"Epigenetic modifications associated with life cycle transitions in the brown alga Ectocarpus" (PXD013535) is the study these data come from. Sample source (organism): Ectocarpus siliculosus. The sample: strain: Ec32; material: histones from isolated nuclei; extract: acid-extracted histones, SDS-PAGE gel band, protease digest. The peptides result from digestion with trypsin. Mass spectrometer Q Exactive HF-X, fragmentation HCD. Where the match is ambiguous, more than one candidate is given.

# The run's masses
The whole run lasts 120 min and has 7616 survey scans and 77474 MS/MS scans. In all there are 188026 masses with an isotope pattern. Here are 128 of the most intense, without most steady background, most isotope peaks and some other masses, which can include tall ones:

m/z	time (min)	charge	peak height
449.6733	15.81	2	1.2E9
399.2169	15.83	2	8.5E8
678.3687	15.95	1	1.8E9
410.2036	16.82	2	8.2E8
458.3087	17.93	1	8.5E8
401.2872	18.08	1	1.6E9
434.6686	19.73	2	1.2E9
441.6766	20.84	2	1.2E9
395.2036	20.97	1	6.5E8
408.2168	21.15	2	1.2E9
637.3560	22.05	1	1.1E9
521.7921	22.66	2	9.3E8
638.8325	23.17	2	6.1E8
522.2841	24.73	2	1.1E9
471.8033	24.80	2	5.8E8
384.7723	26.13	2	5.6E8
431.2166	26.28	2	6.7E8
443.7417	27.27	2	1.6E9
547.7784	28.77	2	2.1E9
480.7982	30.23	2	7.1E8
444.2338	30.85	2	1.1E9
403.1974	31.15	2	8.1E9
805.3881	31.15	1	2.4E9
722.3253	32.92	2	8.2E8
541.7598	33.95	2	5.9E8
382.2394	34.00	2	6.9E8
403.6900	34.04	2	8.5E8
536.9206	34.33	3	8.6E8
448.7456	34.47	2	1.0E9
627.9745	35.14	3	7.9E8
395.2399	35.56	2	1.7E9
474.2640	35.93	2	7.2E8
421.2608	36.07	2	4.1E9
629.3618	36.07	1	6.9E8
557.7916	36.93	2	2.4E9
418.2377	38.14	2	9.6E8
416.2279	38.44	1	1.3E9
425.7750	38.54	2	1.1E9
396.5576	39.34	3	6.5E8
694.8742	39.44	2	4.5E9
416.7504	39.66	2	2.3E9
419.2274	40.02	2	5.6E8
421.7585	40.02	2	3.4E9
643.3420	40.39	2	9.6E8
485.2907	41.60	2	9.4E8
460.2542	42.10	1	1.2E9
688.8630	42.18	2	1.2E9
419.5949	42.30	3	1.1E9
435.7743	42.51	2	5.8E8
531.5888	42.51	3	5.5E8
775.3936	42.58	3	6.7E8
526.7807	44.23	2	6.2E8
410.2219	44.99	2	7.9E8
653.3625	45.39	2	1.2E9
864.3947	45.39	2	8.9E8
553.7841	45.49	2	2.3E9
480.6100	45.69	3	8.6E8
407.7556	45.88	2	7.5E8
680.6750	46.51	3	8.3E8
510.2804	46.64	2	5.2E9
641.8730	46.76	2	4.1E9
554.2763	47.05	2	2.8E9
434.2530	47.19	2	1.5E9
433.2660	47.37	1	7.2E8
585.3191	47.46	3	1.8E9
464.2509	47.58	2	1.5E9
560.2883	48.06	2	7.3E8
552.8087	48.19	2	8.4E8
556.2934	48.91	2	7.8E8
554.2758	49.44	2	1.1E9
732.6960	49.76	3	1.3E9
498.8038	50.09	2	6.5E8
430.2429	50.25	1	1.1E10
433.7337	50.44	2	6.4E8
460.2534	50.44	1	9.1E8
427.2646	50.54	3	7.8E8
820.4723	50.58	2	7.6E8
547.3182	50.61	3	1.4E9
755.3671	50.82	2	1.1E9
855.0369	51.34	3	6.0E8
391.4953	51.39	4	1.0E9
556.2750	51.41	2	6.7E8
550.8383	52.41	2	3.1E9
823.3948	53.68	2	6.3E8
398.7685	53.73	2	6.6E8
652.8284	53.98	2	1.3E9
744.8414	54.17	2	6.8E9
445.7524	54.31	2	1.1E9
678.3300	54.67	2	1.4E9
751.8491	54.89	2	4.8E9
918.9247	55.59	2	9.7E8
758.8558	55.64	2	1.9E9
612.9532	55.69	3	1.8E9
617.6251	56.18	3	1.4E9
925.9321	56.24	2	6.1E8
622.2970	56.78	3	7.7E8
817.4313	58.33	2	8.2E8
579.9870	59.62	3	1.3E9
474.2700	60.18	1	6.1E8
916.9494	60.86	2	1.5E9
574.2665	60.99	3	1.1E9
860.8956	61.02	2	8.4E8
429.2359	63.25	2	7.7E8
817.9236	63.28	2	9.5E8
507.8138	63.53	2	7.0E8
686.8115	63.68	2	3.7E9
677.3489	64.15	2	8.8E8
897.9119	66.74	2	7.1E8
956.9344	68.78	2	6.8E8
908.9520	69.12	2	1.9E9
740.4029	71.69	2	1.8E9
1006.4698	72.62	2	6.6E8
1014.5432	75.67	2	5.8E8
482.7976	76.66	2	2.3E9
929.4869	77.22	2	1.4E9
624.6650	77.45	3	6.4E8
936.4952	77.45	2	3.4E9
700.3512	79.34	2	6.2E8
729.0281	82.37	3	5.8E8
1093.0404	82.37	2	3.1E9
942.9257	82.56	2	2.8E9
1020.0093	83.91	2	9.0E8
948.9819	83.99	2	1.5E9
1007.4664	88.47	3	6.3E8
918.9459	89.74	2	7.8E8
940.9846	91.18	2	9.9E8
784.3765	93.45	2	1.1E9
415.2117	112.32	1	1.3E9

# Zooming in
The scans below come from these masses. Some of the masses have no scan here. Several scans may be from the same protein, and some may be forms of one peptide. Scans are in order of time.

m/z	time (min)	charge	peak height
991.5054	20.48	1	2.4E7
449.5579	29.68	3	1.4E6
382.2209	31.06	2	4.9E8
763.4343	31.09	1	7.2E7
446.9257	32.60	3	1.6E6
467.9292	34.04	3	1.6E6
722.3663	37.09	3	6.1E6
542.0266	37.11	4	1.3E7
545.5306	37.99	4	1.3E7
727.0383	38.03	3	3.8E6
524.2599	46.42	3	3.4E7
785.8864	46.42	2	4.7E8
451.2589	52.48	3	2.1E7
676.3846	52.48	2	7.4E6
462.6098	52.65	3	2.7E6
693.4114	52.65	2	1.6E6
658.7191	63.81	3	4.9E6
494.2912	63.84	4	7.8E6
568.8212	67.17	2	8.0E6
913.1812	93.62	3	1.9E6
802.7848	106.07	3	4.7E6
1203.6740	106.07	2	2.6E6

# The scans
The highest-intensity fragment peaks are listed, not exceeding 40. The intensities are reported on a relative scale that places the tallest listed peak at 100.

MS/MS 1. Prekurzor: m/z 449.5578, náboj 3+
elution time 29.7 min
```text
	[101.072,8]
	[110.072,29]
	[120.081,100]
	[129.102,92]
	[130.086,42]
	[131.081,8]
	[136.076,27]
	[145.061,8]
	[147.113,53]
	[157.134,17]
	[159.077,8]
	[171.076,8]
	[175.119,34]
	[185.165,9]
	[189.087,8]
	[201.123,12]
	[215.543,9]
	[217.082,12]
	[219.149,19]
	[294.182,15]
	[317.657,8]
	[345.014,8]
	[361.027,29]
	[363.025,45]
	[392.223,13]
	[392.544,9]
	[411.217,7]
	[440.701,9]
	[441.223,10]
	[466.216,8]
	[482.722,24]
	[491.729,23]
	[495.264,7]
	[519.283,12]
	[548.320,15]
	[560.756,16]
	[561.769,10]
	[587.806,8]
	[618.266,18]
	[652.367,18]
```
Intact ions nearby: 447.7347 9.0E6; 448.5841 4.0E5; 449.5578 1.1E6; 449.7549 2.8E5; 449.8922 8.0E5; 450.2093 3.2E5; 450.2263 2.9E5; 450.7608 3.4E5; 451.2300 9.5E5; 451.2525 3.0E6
Annotated peaks: {"110.072": "H immonium", "120.081": "F immonium", "129.102": "y1-H2O", "130.086": "y1-NH3", "131.081": "SA-CO internal", "145.061": "a2", "147.113": "y1", "159.077": "SA internal", "294.182": "y2", "317.657": "b6 2+", "411.217": "y11 3+", "466.216": "b4", "482.722": "b9-H2O 2+", "491.729": "b9 2+", "519.283": "y9 2+", "587.806": "y10 2+"}
Peptide candidates: {"DGHRPAFNSAFK": "very strong"}
Protein: Haloacid dehalogenase-like hydrolase family protein (Esi_0309_0026, D7FWN8)

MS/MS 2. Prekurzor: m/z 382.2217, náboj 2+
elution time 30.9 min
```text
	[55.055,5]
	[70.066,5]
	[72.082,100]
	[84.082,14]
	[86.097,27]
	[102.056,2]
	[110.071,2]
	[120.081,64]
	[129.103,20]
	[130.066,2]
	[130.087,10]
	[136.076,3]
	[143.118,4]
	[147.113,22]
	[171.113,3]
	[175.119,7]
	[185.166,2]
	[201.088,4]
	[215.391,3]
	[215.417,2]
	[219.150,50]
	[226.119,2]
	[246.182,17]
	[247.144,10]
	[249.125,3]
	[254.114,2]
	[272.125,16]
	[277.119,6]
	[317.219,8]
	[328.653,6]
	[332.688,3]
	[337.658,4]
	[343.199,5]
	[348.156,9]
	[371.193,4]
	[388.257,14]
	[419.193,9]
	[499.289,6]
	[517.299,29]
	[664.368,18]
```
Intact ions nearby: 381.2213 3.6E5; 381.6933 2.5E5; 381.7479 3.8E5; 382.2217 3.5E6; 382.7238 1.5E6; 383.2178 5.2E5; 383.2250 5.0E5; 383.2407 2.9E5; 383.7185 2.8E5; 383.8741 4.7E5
Annotated peaks: {"72.082": "V immonium", "84.082": "K-NH3 immonium", "102.056": "E immonium", "120.081": "F immonium", "129.103": "y1-H2O", "130.087": "y1-NH3", "143.118": "AV-CO internal", "147.113": "y1", "171.113": "AV internal", "201.088": "EA internal", "219.150": "a2", "246.182": "y2", "247.144": "b2", "249.125": "FE-CO internal", "254.114": "EAA-H2O internal", "272.125": "EAA internal", "277.119": "FE internal", "317.219": "y3", "332.688": "y6 2+", "348.156": "FEA internal", "371.193": "EAAV internal", "388.257": "y4", "419.193": "FEAA internal", "499.289": "y5-H2O", "517.299": "y5", "664.368": "y6"}
Peptide candidates: {"VFEAAVK": "very strong"}
Protein: Cytochrome f (petA, D1J7B1)

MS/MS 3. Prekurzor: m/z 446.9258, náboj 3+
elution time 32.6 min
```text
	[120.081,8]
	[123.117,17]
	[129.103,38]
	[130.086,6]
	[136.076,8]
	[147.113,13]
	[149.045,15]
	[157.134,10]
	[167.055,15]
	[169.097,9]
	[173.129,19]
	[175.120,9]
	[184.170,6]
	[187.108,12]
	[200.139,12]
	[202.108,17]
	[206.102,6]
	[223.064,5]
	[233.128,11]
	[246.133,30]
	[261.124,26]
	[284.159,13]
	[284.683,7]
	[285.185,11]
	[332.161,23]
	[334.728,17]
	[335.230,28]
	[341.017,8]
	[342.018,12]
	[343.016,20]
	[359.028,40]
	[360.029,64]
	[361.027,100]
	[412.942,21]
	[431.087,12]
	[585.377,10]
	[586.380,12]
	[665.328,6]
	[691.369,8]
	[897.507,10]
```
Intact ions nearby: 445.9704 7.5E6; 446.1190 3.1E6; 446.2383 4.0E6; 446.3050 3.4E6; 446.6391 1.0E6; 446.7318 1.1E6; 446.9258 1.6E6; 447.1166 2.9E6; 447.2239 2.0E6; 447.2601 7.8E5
Annotated peaks: {"129.103": "y1-H2O", "130.086": "y1-NH3", "147.113": "y1", "157.134": "a2", "897.507": "y8"}
Peptide candidates: {"LAEKPVQIESPK": "weak"}
Protein: Cytochrome f (petA, D1J7B1), if the peptide is right

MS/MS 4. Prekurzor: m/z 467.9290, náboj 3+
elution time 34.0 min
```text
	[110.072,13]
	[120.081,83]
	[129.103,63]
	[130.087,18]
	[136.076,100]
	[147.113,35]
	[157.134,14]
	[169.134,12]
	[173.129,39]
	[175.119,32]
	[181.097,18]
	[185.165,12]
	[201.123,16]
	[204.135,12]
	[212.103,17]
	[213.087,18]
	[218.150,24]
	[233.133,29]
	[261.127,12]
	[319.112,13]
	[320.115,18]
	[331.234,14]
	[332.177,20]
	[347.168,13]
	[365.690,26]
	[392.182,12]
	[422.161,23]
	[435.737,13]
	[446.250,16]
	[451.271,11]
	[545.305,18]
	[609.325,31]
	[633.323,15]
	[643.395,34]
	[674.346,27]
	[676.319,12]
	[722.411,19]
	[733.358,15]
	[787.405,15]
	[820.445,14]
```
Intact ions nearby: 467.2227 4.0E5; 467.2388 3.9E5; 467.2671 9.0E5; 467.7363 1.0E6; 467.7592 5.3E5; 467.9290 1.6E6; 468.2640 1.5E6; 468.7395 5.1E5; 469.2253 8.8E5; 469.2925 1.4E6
Annotated peaks: {"129.103": "b2 2+", "130.087": "y1-NH3", "136.076": "Y immonium", "147.113": "y1", "201.123": "y2-NH3", "218.150": "y2", "331.234": "y3", "332.177": "b6-NH3 2+", "392.182": "DIY internal", "451.271": "b4-NH3", "609.325": "y5", "722.411": "y6"}
Peptide candidates: {"KKPNPDIYDLAK": "very strong"}
Protein: Haloacid dehalogenase-like hydrolase family protein (Esi_0309_0026, D7FWN8)

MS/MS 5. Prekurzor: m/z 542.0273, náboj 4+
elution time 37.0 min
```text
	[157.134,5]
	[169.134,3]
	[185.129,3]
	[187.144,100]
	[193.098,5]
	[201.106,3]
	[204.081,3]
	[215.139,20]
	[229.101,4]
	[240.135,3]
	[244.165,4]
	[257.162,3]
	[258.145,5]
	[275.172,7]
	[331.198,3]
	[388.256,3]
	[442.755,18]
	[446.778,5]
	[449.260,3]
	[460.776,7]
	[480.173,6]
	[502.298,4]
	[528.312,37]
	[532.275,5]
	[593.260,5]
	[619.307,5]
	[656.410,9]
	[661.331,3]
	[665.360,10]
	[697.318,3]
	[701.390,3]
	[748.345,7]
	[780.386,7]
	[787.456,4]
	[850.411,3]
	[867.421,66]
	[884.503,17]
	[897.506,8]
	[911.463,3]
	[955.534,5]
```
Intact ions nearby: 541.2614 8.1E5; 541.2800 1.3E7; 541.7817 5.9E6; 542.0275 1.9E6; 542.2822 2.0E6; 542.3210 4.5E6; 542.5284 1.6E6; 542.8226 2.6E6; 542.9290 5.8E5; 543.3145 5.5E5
Annotated peaks: {"157.134": "a2", "185.129": "b2", "244.165": "y2", "331.198": "y3", "449.260": "y8 2+", "701.390": "y6", "897.506": "y8"}
Peptide candidates: {"IAC(+57.02)ANC(+57.02)HLAEKPVQIESPK": "strong"}
Protein: Cytochrome f (petA, D1J7B1)

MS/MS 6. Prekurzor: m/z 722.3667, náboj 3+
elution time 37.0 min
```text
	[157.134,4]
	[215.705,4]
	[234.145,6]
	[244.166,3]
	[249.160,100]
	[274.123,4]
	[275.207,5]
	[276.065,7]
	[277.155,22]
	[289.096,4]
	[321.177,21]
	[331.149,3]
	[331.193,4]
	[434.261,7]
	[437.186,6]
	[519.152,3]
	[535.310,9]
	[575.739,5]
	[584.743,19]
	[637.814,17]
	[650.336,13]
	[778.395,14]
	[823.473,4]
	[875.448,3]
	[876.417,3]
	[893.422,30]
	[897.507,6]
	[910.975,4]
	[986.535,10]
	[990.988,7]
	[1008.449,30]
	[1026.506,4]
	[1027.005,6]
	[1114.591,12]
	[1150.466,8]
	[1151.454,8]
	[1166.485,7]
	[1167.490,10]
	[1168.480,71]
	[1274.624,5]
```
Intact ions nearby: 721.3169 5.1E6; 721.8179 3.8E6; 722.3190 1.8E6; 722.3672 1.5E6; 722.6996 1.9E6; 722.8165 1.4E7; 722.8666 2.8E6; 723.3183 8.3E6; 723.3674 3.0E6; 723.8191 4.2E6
Annotated peaks: {"157.134": "a2", "244.166": "y2", "875.448": "y15 2+", "897.507": "y8", "910.975": "y16 2+", "990.988": "y17 2+", "1026.506": "y18 2+", "1027.005": "y18 2+ 13C"}
Peptide candidates: {"IAC(+57.02)ANC(+57.02)HLAEKPVQIESPK": "strong"}
Protein: Cytochrome f (petA, D1J7B1)
Probably co-isolated: GLC(+57.02)GAYNSYAIKK (2+), giving y2 275.207, y7 823.473, y8 986.535, y10 1114.591, y11 1274.624

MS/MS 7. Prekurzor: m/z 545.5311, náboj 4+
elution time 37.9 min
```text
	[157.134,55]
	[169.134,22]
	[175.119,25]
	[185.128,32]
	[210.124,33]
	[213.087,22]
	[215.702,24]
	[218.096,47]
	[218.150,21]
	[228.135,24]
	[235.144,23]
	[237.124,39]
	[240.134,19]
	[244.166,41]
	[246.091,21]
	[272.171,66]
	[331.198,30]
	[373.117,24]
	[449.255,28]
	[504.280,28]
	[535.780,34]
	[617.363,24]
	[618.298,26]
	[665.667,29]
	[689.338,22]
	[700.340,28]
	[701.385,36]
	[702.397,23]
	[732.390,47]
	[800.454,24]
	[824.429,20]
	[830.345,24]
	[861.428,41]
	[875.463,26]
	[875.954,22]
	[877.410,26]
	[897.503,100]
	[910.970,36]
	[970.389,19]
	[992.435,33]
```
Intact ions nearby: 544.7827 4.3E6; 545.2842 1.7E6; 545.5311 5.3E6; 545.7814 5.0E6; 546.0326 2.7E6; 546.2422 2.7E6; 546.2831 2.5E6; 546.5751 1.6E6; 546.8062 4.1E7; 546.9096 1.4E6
Against scan 5, the neutral mass is about 14.02 Da heavier. The peaks in common include that scan's b2, y2, y3, y6, y8 and y8 2+.
Annotated peaks: {"157.134": "a2", "185.128": "b2", "244.166": "y2", "331.198": "y3", "449.255": "y8 2+", "665.667": "y17 3+", "689.338": "y18 3+", "701.385": "y6", "800.454": "y7", "875.463": "y15 2+", "897.503": "y8", "910.970": "y16 2+"}
Peptide candidates: {"IAC(+71.04)ANC(+57.02)HLAEKPVQIESPK": "moderate"}
Protein: Cytochrome f (petA, D1J7B1), if the peptide is right

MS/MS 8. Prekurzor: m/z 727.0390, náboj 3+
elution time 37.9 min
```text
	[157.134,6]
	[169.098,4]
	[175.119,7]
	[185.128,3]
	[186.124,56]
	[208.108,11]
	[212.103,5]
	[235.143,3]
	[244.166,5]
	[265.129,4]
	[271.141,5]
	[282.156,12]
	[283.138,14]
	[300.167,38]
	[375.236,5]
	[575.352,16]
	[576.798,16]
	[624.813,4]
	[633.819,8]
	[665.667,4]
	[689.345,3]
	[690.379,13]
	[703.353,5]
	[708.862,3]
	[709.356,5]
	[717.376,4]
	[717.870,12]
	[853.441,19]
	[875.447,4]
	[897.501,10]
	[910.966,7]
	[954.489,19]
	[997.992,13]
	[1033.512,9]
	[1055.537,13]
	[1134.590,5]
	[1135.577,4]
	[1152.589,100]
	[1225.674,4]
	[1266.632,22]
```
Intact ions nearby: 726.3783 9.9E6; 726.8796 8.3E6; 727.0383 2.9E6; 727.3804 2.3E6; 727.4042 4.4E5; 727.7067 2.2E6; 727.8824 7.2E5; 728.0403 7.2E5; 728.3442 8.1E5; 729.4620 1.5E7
Annotated peaks: {"157.134": "a2", "185.128": "b2", "244.166": "y2", "665.667": "y17 3+", "689.345": "y18 3+", "875.447": "y15 2+", "897.501": "y8", "910.966": "y16 2+", "997.992": "y17 2+", "1033.512": "y18 2+", "1225.674": "y11"}
Peptide candidates: {"IAC(+71.04)ANC(+57.02)HLAEKPVQIESPK": "weak"}
Protein: Cytochrome f (petA, D1J7B1), if the peptide is right

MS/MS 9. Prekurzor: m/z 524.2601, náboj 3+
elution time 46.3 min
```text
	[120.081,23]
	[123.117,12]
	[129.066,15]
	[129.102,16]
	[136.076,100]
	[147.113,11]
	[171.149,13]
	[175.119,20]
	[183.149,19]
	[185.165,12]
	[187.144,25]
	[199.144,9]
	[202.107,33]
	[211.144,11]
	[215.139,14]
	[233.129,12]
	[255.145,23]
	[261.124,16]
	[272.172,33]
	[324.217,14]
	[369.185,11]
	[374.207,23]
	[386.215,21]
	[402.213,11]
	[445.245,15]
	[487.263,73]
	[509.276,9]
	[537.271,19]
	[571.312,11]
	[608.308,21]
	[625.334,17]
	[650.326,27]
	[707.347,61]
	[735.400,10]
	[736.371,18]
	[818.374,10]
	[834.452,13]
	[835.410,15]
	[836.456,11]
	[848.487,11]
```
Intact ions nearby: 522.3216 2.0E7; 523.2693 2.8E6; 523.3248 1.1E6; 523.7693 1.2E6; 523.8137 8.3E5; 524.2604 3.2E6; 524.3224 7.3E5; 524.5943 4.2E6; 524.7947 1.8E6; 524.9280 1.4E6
Annotated peaks: {"136.076": "Y immonium", "175.119": "y1", "183.149": "PI-CO internal", "211.144": "PI internal", "233.129": "a2", "255.145": "y2-NH3", "261.124": "b2", "272.172": "y2", "369.185": "y3-NH3", "374.207": "b3", "386.215": "y3", "445.245": "PIYA internal", "487.263": "y4", "509.276": "a4", "537.271": "b4", "608.308": "b5", "650.326": "y5", "707.347": "y6", "736.371": "b6", "818.374": "y7-NH3", "835.410": "y7"}
Peptide candidates: {"YPIYAQQGYTNPR": "very strong"}
Protein: Cytochrome f (petA, D1J7B1)

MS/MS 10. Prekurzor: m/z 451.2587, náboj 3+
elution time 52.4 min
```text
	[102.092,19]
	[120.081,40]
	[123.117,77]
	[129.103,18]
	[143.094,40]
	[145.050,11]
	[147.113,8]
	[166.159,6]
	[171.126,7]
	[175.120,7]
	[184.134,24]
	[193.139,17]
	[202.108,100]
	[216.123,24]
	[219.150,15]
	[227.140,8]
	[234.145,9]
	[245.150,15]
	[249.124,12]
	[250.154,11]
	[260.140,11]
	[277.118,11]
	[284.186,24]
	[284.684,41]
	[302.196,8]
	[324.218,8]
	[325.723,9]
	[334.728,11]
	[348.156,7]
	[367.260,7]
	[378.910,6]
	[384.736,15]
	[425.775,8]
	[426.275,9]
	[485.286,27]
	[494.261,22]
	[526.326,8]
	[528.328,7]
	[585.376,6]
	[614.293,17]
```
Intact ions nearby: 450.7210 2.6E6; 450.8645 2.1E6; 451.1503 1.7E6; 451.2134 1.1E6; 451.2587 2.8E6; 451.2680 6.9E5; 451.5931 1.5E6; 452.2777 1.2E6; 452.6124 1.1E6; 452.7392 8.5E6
Annotated peaks: {"120.081": "F immonium", "129.103": "y1-H2O", "147.113": "y1", "219.150": "a2", "234.145": "y2", "494.261": "y4"}
Peptide candidates: {"VFEAAVKIPYSK": "strong"}
Protein: Cytochrome f (petA, D1J7B1)

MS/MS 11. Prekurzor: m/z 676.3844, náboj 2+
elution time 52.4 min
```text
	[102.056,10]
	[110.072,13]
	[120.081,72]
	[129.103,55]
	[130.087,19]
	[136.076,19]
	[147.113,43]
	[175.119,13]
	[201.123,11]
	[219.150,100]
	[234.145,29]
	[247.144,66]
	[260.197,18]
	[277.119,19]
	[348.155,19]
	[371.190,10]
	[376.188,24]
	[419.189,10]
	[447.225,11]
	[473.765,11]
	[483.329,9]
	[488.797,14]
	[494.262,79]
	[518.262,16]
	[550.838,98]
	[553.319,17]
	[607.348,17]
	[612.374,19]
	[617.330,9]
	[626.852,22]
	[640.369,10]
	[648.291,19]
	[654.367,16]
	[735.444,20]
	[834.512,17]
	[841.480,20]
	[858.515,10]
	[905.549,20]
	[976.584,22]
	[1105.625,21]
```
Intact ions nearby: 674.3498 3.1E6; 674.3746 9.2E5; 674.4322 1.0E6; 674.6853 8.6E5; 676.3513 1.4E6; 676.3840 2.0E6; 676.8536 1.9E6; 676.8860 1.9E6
Same neutral mass as scan 10, in a different charge state and at about the same time. Shared peaks include that scan's y1, y2 and y4.
Annotated peaks: {"102.056": "E immonium", "120.081": "F immonium", "129.103": "y1-H2O", "130.087": "y1-NH3", "136.076": "Y immonium", "147.113": "y1", "219.150": "a2", "234.145": "y2", "247.144": "b2", "277.119": "FE internal", "348.155": "FEA internal", "376.188": "b3", "447.225": "b4", "488.797": "y9 2+", "494.262": "y4", "518.262": "b5", "553.319": "y10 2+", "607.348": "y5", "617.330": "b6", "626.852": "y11 2+", "735.444": "y6", "834.512": "y7", "841.480": "b8-NH3", "858.515": "b8", "905.549": "y8", "976.584": "y9", "1105.625": "y10"}
Peptide candidates: {"VFEAAVKIPYSK": "very strong"}
Protein: Cytochrome f (petA, D1J7B1)

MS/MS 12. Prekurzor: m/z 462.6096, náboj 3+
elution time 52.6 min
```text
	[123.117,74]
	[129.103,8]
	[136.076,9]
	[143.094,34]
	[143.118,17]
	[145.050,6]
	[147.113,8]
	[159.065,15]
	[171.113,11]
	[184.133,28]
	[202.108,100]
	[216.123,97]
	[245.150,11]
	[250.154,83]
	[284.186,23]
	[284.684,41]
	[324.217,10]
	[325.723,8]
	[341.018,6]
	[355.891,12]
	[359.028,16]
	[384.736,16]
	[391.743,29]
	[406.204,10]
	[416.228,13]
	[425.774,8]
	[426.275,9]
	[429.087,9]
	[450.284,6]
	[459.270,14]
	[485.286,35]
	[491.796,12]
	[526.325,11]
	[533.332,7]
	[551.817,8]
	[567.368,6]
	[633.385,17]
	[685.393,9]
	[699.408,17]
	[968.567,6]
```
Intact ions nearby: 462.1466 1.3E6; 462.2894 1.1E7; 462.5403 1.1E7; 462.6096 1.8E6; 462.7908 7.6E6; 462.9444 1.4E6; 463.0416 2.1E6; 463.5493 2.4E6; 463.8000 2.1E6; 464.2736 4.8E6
Annotated peaks: {"129.103": "y1-H2O", "143.118": "a2", "147.113": "y1", "171.113": "b2", "551.817": "y10 2+"}
Peptide candidates: {"AVLPNKVFEAAVK": "strong"}
Protein: Cytochrome f (petA, D1J7B1)

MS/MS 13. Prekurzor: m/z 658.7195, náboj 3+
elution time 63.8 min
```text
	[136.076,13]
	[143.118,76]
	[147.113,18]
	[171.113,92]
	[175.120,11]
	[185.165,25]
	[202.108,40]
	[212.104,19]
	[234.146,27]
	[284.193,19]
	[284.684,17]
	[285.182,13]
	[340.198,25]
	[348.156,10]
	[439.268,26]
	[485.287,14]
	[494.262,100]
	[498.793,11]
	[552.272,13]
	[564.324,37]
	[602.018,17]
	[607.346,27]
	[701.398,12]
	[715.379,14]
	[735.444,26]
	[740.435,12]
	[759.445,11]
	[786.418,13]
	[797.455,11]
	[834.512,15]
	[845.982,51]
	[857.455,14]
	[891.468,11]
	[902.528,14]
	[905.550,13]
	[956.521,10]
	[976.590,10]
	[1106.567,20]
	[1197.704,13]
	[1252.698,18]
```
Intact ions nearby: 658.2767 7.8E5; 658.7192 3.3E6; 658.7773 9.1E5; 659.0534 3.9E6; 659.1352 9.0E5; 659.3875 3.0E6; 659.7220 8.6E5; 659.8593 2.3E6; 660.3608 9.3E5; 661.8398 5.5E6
Compared with scan 12, this peptide measures about 588.33 Da heavier. The peaks in common include that scan's b2 and y1. Shifted by that mass, divided by the ion's charge: that scan's y10 2+ to 845.982 (y15 2+ here).
Annotated peaks: {"136.076": "Y immonium", "143.118": "a2", "147.113": "y1", "171.113": "b2", "212.104": "PN internal", "234.146": "y2", "340.198": "PNK internal", "348.156": "FEA internal", "439.268": "PNKV internal", "494.262": "y4", "564.324": "y15 3+", "602.018": "y16 3+", "607.346": "y5", "715.379": "PNKVFE internal", "735.444": "y6", "740.435": "y13 2+", "797.455": "y14 2+", "834.512": "y7", "845.982": "y15 2+", "902.528": "y16 2+", "905.550": "y8", "976.590": "y9", "1252.698": "y11"}
Peptide candidates: {"AVLPNKVFEAAVKIPYSK": "very strong"}
Protein: Cytochrome f (petA, D1J7B1)

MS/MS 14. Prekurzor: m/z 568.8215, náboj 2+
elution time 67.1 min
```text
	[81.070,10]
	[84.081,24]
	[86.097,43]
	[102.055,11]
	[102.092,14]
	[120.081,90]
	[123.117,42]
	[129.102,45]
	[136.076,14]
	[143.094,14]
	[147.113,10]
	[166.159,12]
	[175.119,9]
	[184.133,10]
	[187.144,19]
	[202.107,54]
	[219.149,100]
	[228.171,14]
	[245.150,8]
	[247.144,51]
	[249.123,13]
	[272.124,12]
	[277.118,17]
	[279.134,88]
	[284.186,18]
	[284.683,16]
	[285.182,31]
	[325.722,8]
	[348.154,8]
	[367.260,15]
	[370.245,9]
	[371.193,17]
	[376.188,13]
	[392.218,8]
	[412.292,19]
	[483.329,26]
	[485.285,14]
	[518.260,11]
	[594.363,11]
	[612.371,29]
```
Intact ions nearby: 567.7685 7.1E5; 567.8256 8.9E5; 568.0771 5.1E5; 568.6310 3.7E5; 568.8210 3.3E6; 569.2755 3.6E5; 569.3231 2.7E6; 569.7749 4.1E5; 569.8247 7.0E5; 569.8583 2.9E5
Relative to scan 11, the neutral mass is about 215.13 Da lighter. The peaks in common include that scan's b2, b3 and b5. Shifted by that mass: that scan's y4 to 279.134 (y2 here), y5 to 392.218 (y3 here).
Annotated peaks: {"84.081": "K-NH3 immonium", "86.097": "L/I immonium", "102.055": "E immonium", "120.081": "F immonium", "136.076": "Y immonium", "219.149": "a2", "228.171": "VK internal", "247.144": "b2", "249.123": "FE-CO internal", "272.124": "EAA internal", "277.118": "FE internal", "279.134": "y2", "348.154": "FEA internal", "370.245": "AAVK internal", "371.193": "EAAV internal", "376.188": "b3", "392.218": "y3", "412.292": "AVKI internal", "518.260": "b5"}
Peptide candidates: {"VFEAAVKIPY": "very strong"}
Protein: Cytochrome f (petA, D1J7B1)

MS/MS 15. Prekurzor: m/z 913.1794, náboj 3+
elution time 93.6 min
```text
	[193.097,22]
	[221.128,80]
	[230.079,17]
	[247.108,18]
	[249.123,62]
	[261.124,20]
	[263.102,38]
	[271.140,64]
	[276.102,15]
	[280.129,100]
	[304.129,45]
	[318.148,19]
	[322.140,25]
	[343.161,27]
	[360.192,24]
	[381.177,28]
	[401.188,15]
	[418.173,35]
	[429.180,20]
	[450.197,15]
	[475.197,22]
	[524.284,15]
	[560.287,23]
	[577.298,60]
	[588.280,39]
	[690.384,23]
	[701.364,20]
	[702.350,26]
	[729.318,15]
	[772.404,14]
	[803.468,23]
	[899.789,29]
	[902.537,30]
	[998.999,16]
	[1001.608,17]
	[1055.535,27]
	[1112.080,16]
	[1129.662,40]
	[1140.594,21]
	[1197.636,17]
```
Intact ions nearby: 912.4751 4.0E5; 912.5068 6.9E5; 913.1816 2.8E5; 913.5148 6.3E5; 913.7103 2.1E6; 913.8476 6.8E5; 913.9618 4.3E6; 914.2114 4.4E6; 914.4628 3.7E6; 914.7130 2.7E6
Annotated peaks: {"577.298": "y5", "690.384": "y6", "803.468": "y7", "902.537": "y8", "1001.608": "y9", "1129.662": "y11"}
Peptide candidates: {"DAKQILGNGQLSGLNVGAVVILPEGFK": "weak"}
Protein: Cytochrome f (petA, D1J7B1), if the peptide is right

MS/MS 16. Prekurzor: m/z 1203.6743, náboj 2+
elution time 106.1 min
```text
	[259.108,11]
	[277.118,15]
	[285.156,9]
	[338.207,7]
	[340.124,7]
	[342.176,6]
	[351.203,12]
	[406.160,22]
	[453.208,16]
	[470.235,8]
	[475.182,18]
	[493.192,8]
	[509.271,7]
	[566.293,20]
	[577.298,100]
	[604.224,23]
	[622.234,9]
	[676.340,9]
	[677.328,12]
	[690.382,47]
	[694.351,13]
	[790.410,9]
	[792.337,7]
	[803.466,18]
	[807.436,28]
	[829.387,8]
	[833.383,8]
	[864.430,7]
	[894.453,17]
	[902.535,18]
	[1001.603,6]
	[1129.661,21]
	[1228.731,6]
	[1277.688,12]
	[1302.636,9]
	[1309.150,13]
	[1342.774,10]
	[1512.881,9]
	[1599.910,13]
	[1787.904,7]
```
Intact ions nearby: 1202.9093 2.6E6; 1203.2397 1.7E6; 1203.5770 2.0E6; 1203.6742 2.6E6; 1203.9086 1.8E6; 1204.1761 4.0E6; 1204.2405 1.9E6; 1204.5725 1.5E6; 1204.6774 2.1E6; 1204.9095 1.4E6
Annotated peaks: {"285.156": "LGN internal", "338.207": "b3", "342.176": "LGNG internal", "351.203": "y3", "509.271": "b5", "566.293": "b6", "577.298": "y5", "676.340": "b7-H2O", "677.328": "b7-NH3", "690.382": "y6", "694.351": "b7", "790.410": "b8-NH3", "803.466": "y7", "807.436": "b8", "902.535": "y8", "1001.603": "y9", "1129.661": "y11", "1228.731": "y12", "1277.688": "b13", "1342.774": "y13", "1512.881": "y15", "1599.910": "y16"}
Peptide candidates: {"(-17.03)-QILGNGQLSGLNVGAVVILPEGFK": "very strong"}
Protein: Cytochrome f (petA, D1J7B1)

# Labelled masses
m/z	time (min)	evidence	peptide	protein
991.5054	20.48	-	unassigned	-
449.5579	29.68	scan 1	DGHRPAFNSAFK	Haloacid dehalogenase-like hydrolase family protein (D7FWN8)
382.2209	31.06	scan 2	VFEAAVK	petA
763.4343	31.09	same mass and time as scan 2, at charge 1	VFEAAVK	petA
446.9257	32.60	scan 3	LAEKPVQIESPK (uncertain)	petA, if the peptide is right
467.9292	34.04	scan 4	KKPNPDIYDLAK	Haloacid dehalogenase-like hydrolase family protein (D7FWN8)
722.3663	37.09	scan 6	IAC(+57.02)ANC(+57.02)HLAEKPVQIESPK	petA
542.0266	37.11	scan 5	IAC(+57.02)ANC(+57.02)HLAEKPVQIESPK	petA
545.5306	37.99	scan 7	IAC(+71.04)ANC(+57.02)HLAEKPVQIESPK (uncertain)	petA, if the peptide is right
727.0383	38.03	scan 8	IAC(+71.04)ANC(+57.02)HLAEKPVQIESPK (only a guess)	petA, if the peptide is right
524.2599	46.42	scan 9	YPIYAQQGYTNPR	petA
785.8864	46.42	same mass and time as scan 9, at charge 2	YPIYAQQGYTNPR	petA
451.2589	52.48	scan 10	VFEAAVKIPYSK	petA
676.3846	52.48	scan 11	VFEAAVKIPYSK	petA
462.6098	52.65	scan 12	AVLPNKVFEAAVK	petA
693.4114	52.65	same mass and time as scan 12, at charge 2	AVLPNKVFEAAVK	petA
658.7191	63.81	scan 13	AVLPNKVFEAAVKIPYSK	petA
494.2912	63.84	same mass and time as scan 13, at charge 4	AVLPNKVFEAAVKIPYSK	petA
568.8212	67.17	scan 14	VFEAAVKIPY	petA
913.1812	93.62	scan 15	DAKQILGNGQLSGLNVGAVVILPEGFK (uncertain)	petA, if the peptide is right
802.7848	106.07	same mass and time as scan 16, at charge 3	(-17.03)-QILGNGQLSGLNVGAVVILPEGFK	petA
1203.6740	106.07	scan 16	(-17.03)-QILGNGQLSGLNVGAVVILPEGFK	petA

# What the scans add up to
- Scans 1 and 4: 2 peptides of Haloacid dehalogenase-like hydrolase family protein (Esi_0309_0026, D7FWN8). These scans cover residues 71-82 and 209-220 of its 301 residues.
- Scans 2, 5, 6, 9, 10, 11, 12, 13, 14 and 16: 8 peptides of Cytochrome f (petA, D1J7B1). These scans cover residues 32-44, 50-86 and 90-113 of its 315 residues. Scans 3, 7, 8 and 15 may belong here too.